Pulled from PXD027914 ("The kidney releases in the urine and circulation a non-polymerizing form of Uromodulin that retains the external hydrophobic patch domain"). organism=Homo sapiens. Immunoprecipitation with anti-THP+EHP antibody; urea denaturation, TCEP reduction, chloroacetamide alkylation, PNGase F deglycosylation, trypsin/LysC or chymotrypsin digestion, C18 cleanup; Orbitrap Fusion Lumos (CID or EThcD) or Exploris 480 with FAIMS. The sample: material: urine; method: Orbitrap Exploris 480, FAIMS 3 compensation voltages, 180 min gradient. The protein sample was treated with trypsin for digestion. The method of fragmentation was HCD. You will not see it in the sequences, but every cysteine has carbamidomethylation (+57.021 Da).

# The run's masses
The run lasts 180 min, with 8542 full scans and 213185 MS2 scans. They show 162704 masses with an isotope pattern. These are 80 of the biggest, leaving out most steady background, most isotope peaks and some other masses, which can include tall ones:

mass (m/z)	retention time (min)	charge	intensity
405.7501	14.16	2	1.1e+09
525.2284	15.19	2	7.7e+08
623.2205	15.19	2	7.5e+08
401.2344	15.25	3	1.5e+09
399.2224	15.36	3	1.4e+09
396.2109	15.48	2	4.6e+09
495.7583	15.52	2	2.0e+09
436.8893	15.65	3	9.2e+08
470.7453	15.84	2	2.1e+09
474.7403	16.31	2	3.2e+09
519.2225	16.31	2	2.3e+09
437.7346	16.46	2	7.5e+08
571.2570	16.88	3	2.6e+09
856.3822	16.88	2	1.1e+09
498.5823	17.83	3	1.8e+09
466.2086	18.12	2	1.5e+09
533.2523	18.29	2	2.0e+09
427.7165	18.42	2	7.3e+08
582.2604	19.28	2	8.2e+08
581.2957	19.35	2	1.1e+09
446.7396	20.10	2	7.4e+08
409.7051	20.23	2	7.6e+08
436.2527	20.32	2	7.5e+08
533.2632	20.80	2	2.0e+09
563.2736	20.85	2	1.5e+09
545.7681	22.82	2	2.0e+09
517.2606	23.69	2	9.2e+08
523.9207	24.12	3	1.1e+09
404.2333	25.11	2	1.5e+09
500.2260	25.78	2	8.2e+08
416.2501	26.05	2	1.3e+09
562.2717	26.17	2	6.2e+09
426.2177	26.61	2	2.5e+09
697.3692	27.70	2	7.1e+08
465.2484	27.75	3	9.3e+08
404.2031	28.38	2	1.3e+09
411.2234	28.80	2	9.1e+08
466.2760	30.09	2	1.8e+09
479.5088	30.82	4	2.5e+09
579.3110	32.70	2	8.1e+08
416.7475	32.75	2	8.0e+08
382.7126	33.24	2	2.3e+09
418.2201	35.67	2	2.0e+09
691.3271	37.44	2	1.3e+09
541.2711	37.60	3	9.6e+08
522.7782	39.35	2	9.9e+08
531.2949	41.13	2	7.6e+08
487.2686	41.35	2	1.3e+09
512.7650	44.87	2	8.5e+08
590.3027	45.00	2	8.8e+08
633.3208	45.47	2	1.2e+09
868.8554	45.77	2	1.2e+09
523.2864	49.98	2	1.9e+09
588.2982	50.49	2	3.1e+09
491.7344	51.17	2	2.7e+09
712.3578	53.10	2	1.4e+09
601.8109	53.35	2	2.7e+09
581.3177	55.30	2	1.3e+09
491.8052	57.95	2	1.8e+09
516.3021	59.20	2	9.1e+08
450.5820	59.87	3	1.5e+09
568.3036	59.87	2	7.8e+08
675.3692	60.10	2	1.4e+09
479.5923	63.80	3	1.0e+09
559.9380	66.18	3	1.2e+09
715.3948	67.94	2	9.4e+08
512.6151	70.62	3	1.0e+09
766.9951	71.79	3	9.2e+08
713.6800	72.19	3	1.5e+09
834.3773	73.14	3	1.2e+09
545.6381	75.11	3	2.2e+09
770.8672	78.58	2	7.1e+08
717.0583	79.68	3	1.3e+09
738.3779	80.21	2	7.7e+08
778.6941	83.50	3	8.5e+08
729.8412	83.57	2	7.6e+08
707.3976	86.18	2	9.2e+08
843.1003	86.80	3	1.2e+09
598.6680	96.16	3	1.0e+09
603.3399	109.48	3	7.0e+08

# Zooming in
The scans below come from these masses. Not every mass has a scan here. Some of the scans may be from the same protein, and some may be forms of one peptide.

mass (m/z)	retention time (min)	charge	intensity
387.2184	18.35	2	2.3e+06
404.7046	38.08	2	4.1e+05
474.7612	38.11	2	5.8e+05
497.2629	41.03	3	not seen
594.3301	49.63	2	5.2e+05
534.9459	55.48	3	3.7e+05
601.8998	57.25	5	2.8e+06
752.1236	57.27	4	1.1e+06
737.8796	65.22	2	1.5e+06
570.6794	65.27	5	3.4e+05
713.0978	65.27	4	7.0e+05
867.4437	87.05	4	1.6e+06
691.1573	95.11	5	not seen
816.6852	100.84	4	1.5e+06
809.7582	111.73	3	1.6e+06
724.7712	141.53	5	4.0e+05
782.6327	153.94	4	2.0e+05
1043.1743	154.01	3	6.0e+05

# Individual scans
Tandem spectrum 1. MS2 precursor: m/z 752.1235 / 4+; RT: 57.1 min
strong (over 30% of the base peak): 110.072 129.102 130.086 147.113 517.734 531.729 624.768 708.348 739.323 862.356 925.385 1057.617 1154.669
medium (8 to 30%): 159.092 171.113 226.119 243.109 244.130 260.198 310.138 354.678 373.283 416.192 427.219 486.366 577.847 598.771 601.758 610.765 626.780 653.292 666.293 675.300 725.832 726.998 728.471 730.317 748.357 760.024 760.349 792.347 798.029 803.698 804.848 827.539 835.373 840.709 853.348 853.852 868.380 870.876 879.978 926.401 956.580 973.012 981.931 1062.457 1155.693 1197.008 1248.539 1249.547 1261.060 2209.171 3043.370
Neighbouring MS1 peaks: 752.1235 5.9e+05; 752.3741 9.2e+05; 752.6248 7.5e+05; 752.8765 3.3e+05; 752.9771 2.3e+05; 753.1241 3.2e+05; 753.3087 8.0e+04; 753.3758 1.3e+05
Best hit: RGHIEDCGHWTQMDKPTEVNQILIK, 99%
Protein: Bifunctional epoxide hydrolase 2 (EPHX2, P34913)
Peak identities:
| m/z | ion |
|---|---|
| 110.072 | immonium H |
| 129.102 | y1-H2O |
| 130.086 | y1-NH3 |
| 147.113 | y1 |
| 159.092 | immonium W |
| 243.109 | internal NQ |
| 244.130 | internal DK |
| 260.198 | y2 |
| 354.678 | b6^2 |
| 373.283 | y3 |
| 416.192 | internal WTQ |
| 427.219 | internal PTEV |
| 486.366 | y4 |
| 531.729 | b9^2 |
| 577.847 | y10^2 |
| 624.768 | b10^2 |
| 666.293 | b11-H2O^2 |
| 675.300 | b11^2 |
| 708.348 | b6 |
| 726.998 | b18^3 |
| 728.471 | y6 |
| 730.317 | b12-H2O^2 |
| 739.323 | b12^2 |
| 760.024 | b19^3 |
| 798.029 | b20^3 |
| 804.848 | b13^2 |
| 827.539 | y7 |
| 840.709 | b21^3 |
| 853.348 | b14-H2O^2 |
| 853.852 | b14-NH3^2 |
| 862.356 | b14^2 |
| 868.380 | b7 |
| 925.385 | b8 |
| 926.401 | b15^2 |
| 956.580 | y8 |
| 1057.617 | y9 |
| 1062.457 | b9 |
| 1154.669 | y10 |
| 1248.539 | b10 |
| 1249.547 | b10 isotope |

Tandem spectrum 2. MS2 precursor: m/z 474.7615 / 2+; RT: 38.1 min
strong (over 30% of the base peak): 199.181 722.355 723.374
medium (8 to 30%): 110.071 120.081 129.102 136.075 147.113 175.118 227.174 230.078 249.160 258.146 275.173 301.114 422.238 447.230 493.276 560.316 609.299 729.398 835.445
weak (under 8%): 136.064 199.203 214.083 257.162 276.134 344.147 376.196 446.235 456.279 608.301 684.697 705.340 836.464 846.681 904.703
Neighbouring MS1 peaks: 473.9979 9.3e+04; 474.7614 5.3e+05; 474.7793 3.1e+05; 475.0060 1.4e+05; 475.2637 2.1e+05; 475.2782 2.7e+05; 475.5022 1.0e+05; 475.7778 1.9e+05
Best hit: LLNDAFQK, 99%
Protein: Bifunctional epoxide hydrolase 2 (EPHX2, P34913)
Peak identities:
| m/z | ion |
|---|---|
| 120.081 | immonium F |
| 129.102 | y1-H2O |
| 147.113 | y1 |
| 199.181 | a2 |
| 227.174 | b2 |
| 230.078 | internal ND |
| 257.162 | y2-H2O |
| 258.146 | y2-NH3 |
| 275.173 | y2 |
| 276.134 | internal FQ |
| 301.114 | internal NDA |
| 422.238 | y3 |
| 493.276 | y4 |
| 608.301 | y5 |
| 722.355 | y6 |
| 835.445 | y7 |

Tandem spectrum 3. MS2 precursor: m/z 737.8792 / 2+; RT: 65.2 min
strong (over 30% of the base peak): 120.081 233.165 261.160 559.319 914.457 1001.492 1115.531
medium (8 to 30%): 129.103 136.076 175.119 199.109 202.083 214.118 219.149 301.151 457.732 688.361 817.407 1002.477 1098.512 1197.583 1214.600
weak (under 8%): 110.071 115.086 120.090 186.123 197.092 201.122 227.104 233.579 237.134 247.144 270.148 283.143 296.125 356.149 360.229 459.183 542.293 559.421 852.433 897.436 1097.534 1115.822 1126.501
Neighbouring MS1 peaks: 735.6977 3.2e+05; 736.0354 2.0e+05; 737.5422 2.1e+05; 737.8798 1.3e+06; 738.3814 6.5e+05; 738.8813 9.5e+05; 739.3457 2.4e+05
Best hit: LFVNSPEEPSLSR, 99%
Protein: Bifunctional epoxide hydrolase 2 (EPHX2, P34913)
Peak identities:
| m/z | ion |
|---|---|
| 120.081 | immonium F |
| 175.119 | y1 |
| 186.123 | internal VN-CO |
| 199.109 | internal PE-CO |
| 201.122 | internal SL |
| 202.083 | internal NS |
| 214.118 | internal VN |
| 219.149 | internal FV-CO |
| 227.104 | internal PE |
| 233.165 | a2 |
| 247.144 | internal FV |
| 261.160 | b2 |
| 301.151 | internal VNS |
| 360.229 | b3 |
| 457.732 | y8^2 |
| 542.293 | y5-NH3 |
| 559.319 | y5 |
| 688.361 | y6 |
| 817.407 | y7 |
| 897.436 | y8-NH3 |
| 914.457 | y8 |
| 1001.492 | y9 |
| 1098.512 | y10-NH3 |
| 1115.531 | y10 |
| 1197.583 | y11-NH3 |
| 1214.600 | y11 |

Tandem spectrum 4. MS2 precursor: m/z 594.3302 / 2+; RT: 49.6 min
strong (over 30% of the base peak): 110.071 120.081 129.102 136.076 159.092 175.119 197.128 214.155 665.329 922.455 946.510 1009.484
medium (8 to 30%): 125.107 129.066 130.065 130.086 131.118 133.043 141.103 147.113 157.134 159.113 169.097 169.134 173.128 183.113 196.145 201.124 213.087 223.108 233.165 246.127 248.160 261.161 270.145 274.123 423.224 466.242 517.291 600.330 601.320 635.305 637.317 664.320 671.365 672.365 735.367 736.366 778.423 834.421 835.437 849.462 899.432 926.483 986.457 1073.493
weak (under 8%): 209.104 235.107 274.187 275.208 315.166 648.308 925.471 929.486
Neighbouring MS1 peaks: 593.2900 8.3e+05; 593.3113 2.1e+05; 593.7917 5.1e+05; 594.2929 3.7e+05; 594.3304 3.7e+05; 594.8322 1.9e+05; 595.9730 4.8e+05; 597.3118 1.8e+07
Best hit: QIPALAQAGYR, 99%
Protein: Bifunctional epoxide hydrolase 2 (EPHX2, P34913)
Peak identities:
| m/z | ion |
|---|---|
| 136.076 | immonium Y |
| 175.119 | y1 |
| 214.155 | a2 |
| 466.242 | y4 |
| 648.308 | y6-NH3 |
| 665.329 | y6 |
| 778.423 | y7 |
| 849.462 | y8 |
| 929.486 | y9-NH3 |
| 946.510 | y9 |

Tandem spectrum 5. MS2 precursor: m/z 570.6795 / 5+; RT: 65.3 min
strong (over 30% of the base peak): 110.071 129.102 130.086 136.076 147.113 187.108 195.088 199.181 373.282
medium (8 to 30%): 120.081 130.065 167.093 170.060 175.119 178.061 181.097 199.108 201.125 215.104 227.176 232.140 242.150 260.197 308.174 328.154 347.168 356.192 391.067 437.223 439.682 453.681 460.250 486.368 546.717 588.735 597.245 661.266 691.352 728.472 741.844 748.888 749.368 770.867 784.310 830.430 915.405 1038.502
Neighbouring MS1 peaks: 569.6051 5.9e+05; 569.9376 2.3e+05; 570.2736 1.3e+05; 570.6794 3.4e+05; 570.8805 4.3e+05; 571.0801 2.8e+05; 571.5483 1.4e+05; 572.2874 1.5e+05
Relative to scan 1, the neutral mass is about 156.10 Da lighter. Shared peaks include scan 1's y1, y2, y3, y4 and y6. Moved by the same mass, divided by the ion's charge: scan 1's b9^2 to 453.681 (b8^2 here), b10^2 to 546.717 (b9^2 here), b11^2 to 597.245 (b10^2 here), b12^2 to 661.266 (b11^2 here), b14^2 to 784.310 (b13^2 here).
Best hit: GHIEDCGHWTQMDKPTEVNQILIK, 99%
Protein: Bifunctional epoxide hydrolase 2 (EPHX2, P34913)
Peak identities:
| m/z | ion |
|---|---|
| 110.071 | immonium H |
| 129.102 | y1-H2O |
| 130.086 | y1-NH3 |
| 147.113 | y1 |
| 167.093 | a2 |
| 181.097 | internal PT-H2O |
| 195.088 | b2 |
| 199.108 | internal PT |
| 199.181 | internal IL-CO |
| 227.176 | internal IL |
| 242.150 | internal QI |
| 260.197 | y2 |
| 308.174 | b3 |
| 328.154 | internal PTE |
| 356.192 | internal NQI |
| 373.282 | y3 |
| 437.223 | b4 |
| 453.681 | b8^2 |
| 486.368 | y4 |
| 546.717 | b9^2 |
| 597.245 | b10^2 |
| 661.266 | b11^2 |
| 728.472 | y6 |
| 784.310 | b13^2 |

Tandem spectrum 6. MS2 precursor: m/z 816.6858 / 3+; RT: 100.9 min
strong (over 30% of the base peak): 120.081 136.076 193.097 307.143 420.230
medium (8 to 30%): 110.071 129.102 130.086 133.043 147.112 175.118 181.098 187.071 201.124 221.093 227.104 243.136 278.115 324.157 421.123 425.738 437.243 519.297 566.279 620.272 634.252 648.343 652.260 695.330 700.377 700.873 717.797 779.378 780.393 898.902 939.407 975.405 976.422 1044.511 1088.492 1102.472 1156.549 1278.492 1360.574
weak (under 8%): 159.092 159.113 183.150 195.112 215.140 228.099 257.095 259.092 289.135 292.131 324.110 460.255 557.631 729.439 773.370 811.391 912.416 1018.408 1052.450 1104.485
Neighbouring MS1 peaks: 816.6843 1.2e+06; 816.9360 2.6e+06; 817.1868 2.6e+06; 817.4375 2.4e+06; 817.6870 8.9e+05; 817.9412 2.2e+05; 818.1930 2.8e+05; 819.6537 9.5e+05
Best hit: GYGESSAPPEIEEYCMEVLCK, 99%
Protein: Bifunctional epoxide hydrolase 2 (EPHX2, P34913)
Peak identities:
| m/z | ion |
|---|---|
| 129.102 | y1-H2O |
| 130.086 | y1-NH3 |
| 133.043 | immonium C(cam) |
| 136.076 | immonium Y |
| 147.112 | y1 |
| 187.071 | internal GE |
| 193.097 | a2 |
| 195.112 | internal PP |
| 215.140 | internal EI-CO |
| 221.093 | b2 |
| 227.104 | internal PE |
| 243.136 | internal EI |
| 259.092 | internal EE |
| 278.115 | b3 |
| 289.135 | y2-H2O |
| 307.143 | y2 |
| 324.157 | internal PPE |
| 420.230 | y3 |
| 421.123 | internal CME |
| 437.243 | internal PPEI |
| 519.297 | y4 |
| 566.279 | internal PPEIE |
| 634.252 | b7-H2O |
| 648.343 | y5 |
| 652.260 | b7 |
| 695.330 | internal PPEIEE |
| 779.378 | y6 |
| 898.902 | y14^2 |
| 939.407 | y7 |
| 975.405 | b10 |
| 1088.492 | b11 |
| 1102.472 | y8 |
| 1360.574 | y10 |

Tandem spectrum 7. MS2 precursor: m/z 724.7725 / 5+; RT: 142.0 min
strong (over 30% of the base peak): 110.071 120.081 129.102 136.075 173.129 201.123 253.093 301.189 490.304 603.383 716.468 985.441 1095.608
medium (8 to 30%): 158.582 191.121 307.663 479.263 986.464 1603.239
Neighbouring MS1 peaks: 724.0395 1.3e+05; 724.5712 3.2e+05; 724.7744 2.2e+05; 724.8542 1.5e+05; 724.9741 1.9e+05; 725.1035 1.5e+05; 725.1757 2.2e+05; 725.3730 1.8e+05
Best hit: DHILLFNDAHFLMASLGAHDPQTTQELLTTLR with an M+1 precursor, 55%
Protein: Tetratricopeptide repeat protein 38 (TTC38, Q5R3I4), if the peptide is right
Peak identities:
| m/z | ion |
|---|---|
| 110.071 | immonium H |
| 120.081 | immonium F |
| 173.129 | internal SL-CO |
| 201.123 | internal SL |
| 253.093 | b2 |
| 479.263 | b4 |
| 490.304 | y4 |
| 603.383 | y5 |
| 716.468 | y6 |

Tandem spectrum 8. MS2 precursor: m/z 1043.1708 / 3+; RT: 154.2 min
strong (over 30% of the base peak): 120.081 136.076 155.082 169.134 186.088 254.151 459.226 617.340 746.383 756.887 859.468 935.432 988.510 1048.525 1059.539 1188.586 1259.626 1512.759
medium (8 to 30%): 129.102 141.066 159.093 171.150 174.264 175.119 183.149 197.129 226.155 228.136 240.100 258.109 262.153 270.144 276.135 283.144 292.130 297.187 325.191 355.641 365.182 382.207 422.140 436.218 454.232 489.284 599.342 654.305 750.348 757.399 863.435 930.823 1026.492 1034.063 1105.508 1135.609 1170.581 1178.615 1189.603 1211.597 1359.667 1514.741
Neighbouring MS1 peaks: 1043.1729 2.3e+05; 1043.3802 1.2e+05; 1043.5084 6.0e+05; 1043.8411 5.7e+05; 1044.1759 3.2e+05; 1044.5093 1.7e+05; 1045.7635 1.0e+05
Best hit: ANPVFDYQLYFQEPGVAEAELEQNLSR, 99%
Protein: Bifunctional epoxide hydrolase 2 (EPHX2, P34913)
Peak identities:
| m/z | ion |
|---|---|
| 120.081 | immonium F |
| 136.076 | immonium Y |
| 155.082 | internal PG |
| 169.134 | internal PV-CO |
| 175.119 | y1 |
| 186.088 | b2 |
| 197.129 | internal PV |
| 228.136 | internal NL |
| 240.100 | internal QE-H2O |
| 254.151 | internal PGV |
| 258.109 | internal QE |
| 262.153 | y2 |
| 276.135 | internal FQ |
| 283.144 | b3 |
| 292.130 | internal YQ |
| 325.191 | internal PGVA |
| 365.182 | b4-NH3 |
| 382.207 | b4 |
| 454.232 | internal PGVAE |
| 459.226 | internal PVFD |
| 489.284 | y4 |
| 617.340 | y5 |
| 746.383 | y6 |
| 750.348 | internal PVFDYQ |
| 756.887 | y14^2 |
| 859.468 | y7 |
| 935.432 | b8 |
| 988.510 | y8 |
| 1048.525 | b9 |
| 1059.539 | y9 |
| 1170.581 | y10-H2O |
| 1188.586 | y10 |
| 1211.597 | b10 |
| 1259.626 | y11 |
| 1512.759 | y14 |

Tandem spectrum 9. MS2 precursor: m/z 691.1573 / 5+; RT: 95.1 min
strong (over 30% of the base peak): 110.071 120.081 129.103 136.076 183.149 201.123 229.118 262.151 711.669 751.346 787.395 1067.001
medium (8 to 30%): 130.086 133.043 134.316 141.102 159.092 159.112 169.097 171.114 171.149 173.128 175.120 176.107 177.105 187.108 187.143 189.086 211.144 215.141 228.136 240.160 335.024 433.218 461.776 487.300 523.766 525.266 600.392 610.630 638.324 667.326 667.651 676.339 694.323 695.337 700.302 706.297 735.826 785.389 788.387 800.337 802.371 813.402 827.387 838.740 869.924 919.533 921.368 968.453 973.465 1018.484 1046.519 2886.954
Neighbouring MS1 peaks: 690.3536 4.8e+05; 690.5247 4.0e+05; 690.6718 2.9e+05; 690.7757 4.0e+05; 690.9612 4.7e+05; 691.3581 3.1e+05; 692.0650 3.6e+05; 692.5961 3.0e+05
Best hit: VTGIQLLNTPAPLPTSCNPSDMSHGYVTVKPR with an M+1 precursor, 90%
Protein: Bifunctional epoxide hydrolase 2 (EPHX2, P34913)
Peak identities:
| m/z | ion |
|---|---|
| 110.071 | immonium H |
| 133.043 | immonium C(cam) |
| 136.076 | immonium Y |
| 173.128 | a2 |
| 175.120 | y1 |
| 201.123 | b2 |
| 525.266 | y14^3 |
| 600.392 | y5 |
| 695.337 | y12^2 |
| 711.669 | y19^3 |
| 787.395 | y14^2 |
| 919.533 | y8 |
| 1018.484 | y18^2 |
| 1067.001 | y19^2 |

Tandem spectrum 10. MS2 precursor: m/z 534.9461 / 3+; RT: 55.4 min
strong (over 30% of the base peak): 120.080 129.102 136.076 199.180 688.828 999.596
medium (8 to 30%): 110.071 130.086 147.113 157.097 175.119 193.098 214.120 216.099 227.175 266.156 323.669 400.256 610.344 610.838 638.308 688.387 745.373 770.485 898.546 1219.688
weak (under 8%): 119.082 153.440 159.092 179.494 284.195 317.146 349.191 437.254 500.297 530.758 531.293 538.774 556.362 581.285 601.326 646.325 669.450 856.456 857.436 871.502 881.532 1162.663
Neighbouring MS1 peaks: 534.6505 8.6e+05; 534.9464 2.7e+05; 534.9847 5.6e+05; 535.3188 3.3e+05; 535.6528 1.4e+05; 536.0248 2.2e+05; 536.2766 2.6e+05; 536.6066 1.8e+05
Best hit: ILTNTWLDDRAER, 99%
Protein: Bifunctional epoxide hydrolase 2 (EPHX2, P34913)
Peak identities:
| m/z | ion |
|---|---|
| 159.092 | immonium W |
| 175.119 | y1 |
| 199.180 | a2 |
| 227.175 | b2 |
| 266.156 | y4^2 |
| 317.146 | internal TNT |
| 323.669 | y5^2 |
| 530.758 | y8^2 |
| 531.293 | y4 |
| 581.285 | y9^2 |
| 638.308 | y10^2 |
| 646.325 | y5 |
| 688.828 | y11^2 |
| 745.373 | y12^2 |

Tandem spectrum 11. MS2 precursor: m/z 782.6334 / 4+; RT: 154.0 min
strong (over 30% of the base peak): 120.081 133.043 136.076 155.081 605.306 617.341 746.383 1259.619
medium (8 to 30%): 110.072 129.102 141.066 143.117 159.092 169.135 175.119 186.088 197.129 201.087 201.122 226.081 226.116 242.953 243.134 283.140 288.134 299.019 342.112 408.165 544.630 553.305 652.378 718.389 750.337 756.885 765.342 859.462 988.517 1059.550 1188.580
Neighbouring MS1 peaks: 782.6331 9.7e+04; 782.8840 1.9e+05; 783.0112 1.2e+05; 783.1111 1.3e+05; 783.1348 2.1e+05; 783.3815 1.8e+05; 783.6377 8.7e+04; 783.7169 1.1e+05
The same neutral mass as scan 8, at another charge and at about the same time. Shared peaks include scan 8's y5, y6, y7, y8, y9, y10, y11 and y14^2.
Best hit: ANPVFDYQLYFQEPGVAEAELEQNLSR, 90%
Protein: Bifunctional epoxide hydrolase 2 (EPHX2, P34913)
Peak identities:
| m/z | ion |
|---|---|
| 120.081 | immonium F |
| 136.076 | immonium Y |
| 155.081 | internal PG |
| 169.135 | internal PV-CO |
| 175.119 | y1 |
| 186.088 | b2 |
| 197.129 | internal PV |
| 201.087 | internal AE |
| 201.122 | internal LS |
| 243.134 | internal EL |
| 283.140 | b3 |
| 617.341 | y5 |
| 746.383 | y6 |
| 756.885 | y14^2 |
| 859.462 | y7 |
| 988.517 | y8 |
| 1059.550 | y9 |
| 1188.580 | y10 |
| 1259.619 | y11 |

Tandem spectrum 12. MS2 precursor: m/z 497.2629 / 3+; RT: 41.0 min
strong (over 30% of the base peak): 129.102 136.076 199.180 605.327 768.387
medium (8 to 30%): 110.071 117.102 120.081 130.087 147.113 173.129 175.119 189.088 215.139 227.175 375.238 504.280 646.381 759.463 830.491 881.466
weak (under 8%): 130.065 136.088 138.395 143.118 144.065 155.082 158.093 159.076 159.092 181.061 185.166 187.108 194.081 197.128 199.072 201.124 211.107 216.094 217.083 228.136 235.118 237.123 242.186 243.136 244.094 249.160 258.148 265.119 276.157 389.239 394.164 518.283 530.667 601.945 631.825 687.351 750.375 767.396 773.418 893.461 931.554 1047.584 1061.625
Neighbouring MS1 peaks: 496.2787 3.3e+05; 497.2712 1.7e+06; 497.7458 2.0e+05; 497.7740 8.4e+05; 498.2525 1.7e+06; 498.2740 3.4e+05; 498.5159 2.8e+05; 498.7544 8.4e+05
Best hit: VQDTDTALKELEK, 99%
Protein: Bifunctional epoxide hydrolase 2 (EPHX2, P34913)
Peak identities:
| m/z | ion |
|---|---|
| 129.102 | y1-H2O |
| 130.065 | y2-NH3^2 |
| 130.087 | y1-NH3 |
| 147.113 | y1 |
| 211.107 | b2-NH3 |
| 228.136 | b2 |
| 258.148 | y2-H2O |
| 276.157 | y2 |
| 389.239 | y3 |
| 518.283 | y4 |
| 631.825 | y11^2 |
| 646.381 | y5 |
| 687.351 | y12-NH3^2 |
| 759.463 | y6 |
| 830.491 | y7 |
| 931.554 | y8 |

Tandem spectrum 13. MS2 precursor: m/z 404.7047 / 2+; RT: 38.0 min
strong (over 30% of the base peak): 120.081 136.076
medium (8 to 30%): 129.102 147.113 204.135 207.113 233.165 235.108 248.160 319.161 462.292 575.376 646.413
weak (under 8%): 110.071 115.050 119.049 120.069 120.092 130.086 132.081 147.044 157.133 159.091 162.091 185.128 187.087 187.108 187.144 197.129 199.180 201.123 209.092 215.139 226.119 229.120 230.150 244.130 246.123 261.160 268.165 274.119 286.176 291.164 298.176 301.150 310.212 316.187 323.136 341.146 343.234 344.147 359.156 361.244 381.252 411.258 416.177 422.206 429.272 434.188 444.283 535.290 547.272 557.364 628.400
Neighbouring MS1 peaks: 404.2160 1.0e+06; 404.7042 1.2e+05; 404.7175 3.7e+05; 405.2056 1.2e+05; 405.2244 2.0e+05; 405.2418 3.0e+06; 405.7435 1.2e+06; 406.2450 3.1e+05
Best hit: SWLMSGK, 70%; else GDSSTLTK, 15%
Protein: Mannosyl-oligosaccharide 1,2-alpha-mannosidase IC (MAN1C1, Q9NR34), if the peptide is right
Peak identities (best match):
| m/z | ion |
|---|---|
| 129.102 | y1-H2O |
| 130.086 | y1-NH3 |
| 147.113 | y1 |
| 159.091 | immonium W |
| 187.108 | y2-NH3 |
| 204.135 | y2 |
| 246.123 | a2 |
| 274.119 | b2 |
| 291.164 | y3 |
| 422.206 | y4 |
| 535.290 | y5 |

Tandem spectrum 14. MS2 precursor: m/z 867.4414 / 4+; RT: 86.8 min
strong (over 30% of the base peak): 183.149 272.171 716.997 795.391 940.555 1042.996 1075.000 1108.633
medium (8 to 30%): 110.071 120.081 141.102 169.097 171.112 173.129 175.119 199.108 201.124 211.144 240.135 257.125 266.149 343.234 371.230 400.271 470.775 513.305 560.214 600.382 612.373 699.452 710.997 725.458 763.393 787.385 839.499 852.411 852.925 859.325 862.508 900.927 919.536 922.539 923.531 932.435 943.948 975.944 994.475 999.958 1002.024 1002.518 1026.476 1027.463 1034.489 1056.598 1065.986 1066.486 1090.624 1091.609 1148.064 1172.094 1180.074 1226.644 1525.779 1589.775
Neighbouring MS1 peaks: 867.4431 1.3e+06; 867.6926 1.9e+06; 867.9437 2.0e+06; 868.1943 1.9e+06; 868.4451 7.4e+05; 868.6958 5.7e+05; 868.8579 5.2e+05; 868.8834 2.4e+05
Best hit: VTGIQLLNTPAPLPTSCNPSDM[Oxidation]SHGYVTVKPR, 99%
Protein: Bifunctional epoxide hydrolase 2 (EPHX2, P34913)
Peak identities:
| m/z | ion |
|---|---|
| 110.071 | immonium H |
| 141.102 | internal PA-CO |
| 169.097 | internal PA |
| 171.112 | internal GI |
| 173.129 | a2 |
| 175.119 | y1 |
| 183.149 | internal PL-CO |
| 199.108 | internal TP |
| 201.124 | b2 |
| 211.144 | internal PL |
| 240.135 | b3-H2O |
| 266.149 | internal PAP |
| 272.171 | y2 |
| 343.234 | a4 |
| 371.230 | b4 |
| 400.271 | y3 |
| 560.214 | internal PTSCN |
| 600.382 | y5 |
| 612.373 | b6 |
| 699.452 | y6 |
| 716.997 | y19^3 |
| 725.458 | b7 |
| 763.393 | y14-CH4SO^2 |
| 795.391 | y14^2 |
| 839.499 | b8 |
| 852.411 | y15^2 |
| 862.508 | y7 |
| 919.536 | y8 |
| 922.539 | b9-H2O |
| 923.531 | b9-NH3 |
| 932.435 | y16^2 |
| 940.555 | b9 |
| 943.948 | y17-CH4SO^2 |
| 975.944 | y17^2 |
| 994.475 | y18-CH4SO^2 |
| 1026.476 | y18^2 |
| 1042.996 | y19-CH4SO^2 |
| 1056.598 | y9 |
| 1065.986 | y19-H2O^2 |
| 1066.486 | y19-NH3^2 |
| 1075.000 | y19^2 |
| 1090.624 | b11-H2O |
| 1091.609 | b11-NH3 |
| 1108.633 | b11 |
| 1148.064 | y21-CH4SO^2 |
| 1180.074 | y21^2 |
| 1525.779 | y14-CH4SO |
| 1589.775 | y14 |

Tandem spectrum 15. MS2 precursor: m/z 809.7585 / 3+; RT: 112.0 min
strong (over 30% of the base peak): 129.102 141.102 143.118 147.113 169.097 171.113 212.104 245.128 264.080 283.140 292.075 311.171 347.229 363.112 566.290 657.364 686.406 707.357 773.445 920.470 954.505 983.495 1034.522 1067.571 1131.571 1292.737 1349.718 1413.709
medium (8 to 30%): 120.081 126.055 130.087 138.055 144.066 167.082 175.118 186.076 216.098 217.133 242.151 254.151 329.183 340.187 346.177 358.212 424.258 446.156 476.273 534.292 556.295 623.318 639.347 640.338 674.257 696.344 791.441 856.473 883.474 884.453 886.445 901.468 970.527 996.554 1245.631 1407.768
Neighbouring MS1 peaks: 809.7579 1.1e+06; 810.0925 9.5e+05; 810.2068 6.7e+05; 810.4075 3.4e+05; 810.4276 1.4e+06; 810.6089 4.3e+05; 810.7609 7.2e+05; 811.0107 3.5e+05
Best hit: AVASLNTPFIPANPNM[Oxidation]SPLESIK, 99%
Protein: Bifunctional epoxide hydrolase 2 (EPHX2, P34913)
Peak identities:
| m/z | ion |
|---|---|
| 120.081 | immonium F |
| 129.102 | y1-H2O |
| 130.087 | y1-NH3 |
| 141.102 | internal PA-CO |
| 143.118 | a2 |
| 147.113 | y1 |
| 169.097 | internal PA |
| 171.113 | b2 |
| 212.104 | internal NP |
| 216.098 | internal NT |
| 217.133 | internal PF-CO |
| 242.151 | b3 |
| 245.128 | internal PF |
| 283.140 | internal PAN |
| 311.171 | b4-H2O |
| 329.183 | b4 |
| 340.187 | internal PLE |
| 346.177 | internal TPF |
| 347.229 | y3 |
| 358.212 | internal PFI |
| 424.258 | b5-H2O |
| 476.273 | y4 |
| 534.292 | y10-CH4SO^2 |
| 566.290 | y10^2 |
| 623.318 | y11^2 |
| 639.347 | b7-H2O |
| 640.338 | b7-NH3 |
| 657.364 | b7 |
| 686.406 | y6 |
| 707.357 | y13^2 |
| 773.445 | y7 |
| 883.474 | b9-H2O |
| 884.453 | b9-NH3 |
| 901.468 | b9 |
| 920.470 | y8 |
| 970.527 | y9-CH4SO |
| 996.554 | b10-H2O |
| 1034.522 | y9 |
| 1067.571 | y10-CH4SO |
| 1131.571 | y10 |
| 1245.631 | y11 |
| 1349.718 | y13-CH4SO |
| 1413.709 | y13 |

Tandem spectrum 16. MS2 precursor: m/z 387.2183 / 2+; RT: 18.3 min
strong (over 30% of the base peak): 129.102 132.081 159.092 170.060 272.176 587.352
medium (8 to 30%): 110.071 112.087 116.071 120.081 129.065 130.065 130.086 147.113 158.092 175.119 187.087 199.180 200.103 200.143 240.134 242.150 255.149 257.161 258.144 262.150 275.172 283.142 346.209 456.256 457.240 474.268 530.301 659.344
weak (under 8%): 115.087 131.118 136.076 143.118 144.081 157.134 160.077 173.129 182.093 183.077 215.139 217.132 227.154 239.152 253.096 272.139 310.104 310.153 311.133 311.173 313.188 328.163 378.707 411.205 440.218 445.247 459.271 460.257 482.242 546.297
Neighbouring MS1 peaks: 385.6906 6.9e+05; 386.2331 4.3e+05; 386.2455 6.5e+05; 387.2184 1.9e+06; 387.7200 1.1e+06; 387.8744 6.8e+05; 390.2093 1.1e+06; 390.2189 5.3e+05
Best hit: none found

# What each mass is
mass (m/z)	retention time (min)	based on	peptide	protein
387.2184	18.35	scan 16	unlabelled	-
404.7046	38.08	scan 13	SWLMSGK (uncertain)	MAN1C1, if the peptide is right
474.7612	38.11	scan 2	LLNDAFQK	EPHX2
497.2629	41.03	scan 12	VQDTDTALKELEK	EPHX2
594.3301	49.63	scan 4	QIPALAQAGYR	EPHX2
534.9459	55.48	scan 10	ILTNTWLDDRAER	EPHX2
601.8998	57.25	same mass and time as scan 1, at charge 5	RGHIEDCGHWTQMDKPTEVNQILIK	EPHX2
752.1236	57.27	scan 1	RGHIEDCGHWTQMDKPTEVNQILIK	EPHX2
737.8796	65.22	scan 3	LFVNSPEEPSLSR	EPHX2
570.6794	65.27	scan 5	GHIEDCGHWTQMDKPTEVNQILIK	EPHX2
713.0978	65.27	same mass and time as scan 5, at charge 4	GHIEDCGHWTQMDKPTEVNQILIK	EPHX2
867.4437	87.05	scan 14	VTGIQLLNTPAPLPTSCNPSDM[Oxidation]SHGYVTVKPR	EPHX2
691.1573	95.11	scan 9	VTGIQLLNTPAPLPTSCNPSDMSHGYVTVKPR with an M+1 precursor	EPHX2
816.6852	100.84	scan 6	GYGESSAPPEIEEYCMEVLCK	EPHX2
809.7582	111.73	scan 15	AVASLNTPFIPANPNM[Oxidation]SPLESIK	EPHX2
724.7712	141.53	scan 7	DHILLFNDAHFLMASLGAHDPQTTQELLTTLR with an M+1 precursor (uncertain)	TTC38, if the peptide is right
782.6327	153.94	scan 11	ANPVFDYQLYFQEPGVAEAELEQNLSR	EPHX2
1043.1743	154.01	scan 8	ANPVFDYQLYFQEPGVAEAELEQNLSR	EPHX2

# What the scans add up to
- Scans 1, 2, 3, 4, 5, 6, 8, 9, 10, 11, 12, 14 and 15: 11 peptides of Bifunctional epoxide hydrolase 2 (EPHX2, P34913). These scans cover residues 36-43, 121-133, 203-247, 277-287, 295-315, 354-403, 428-440 and 516-540 of its 555 residues.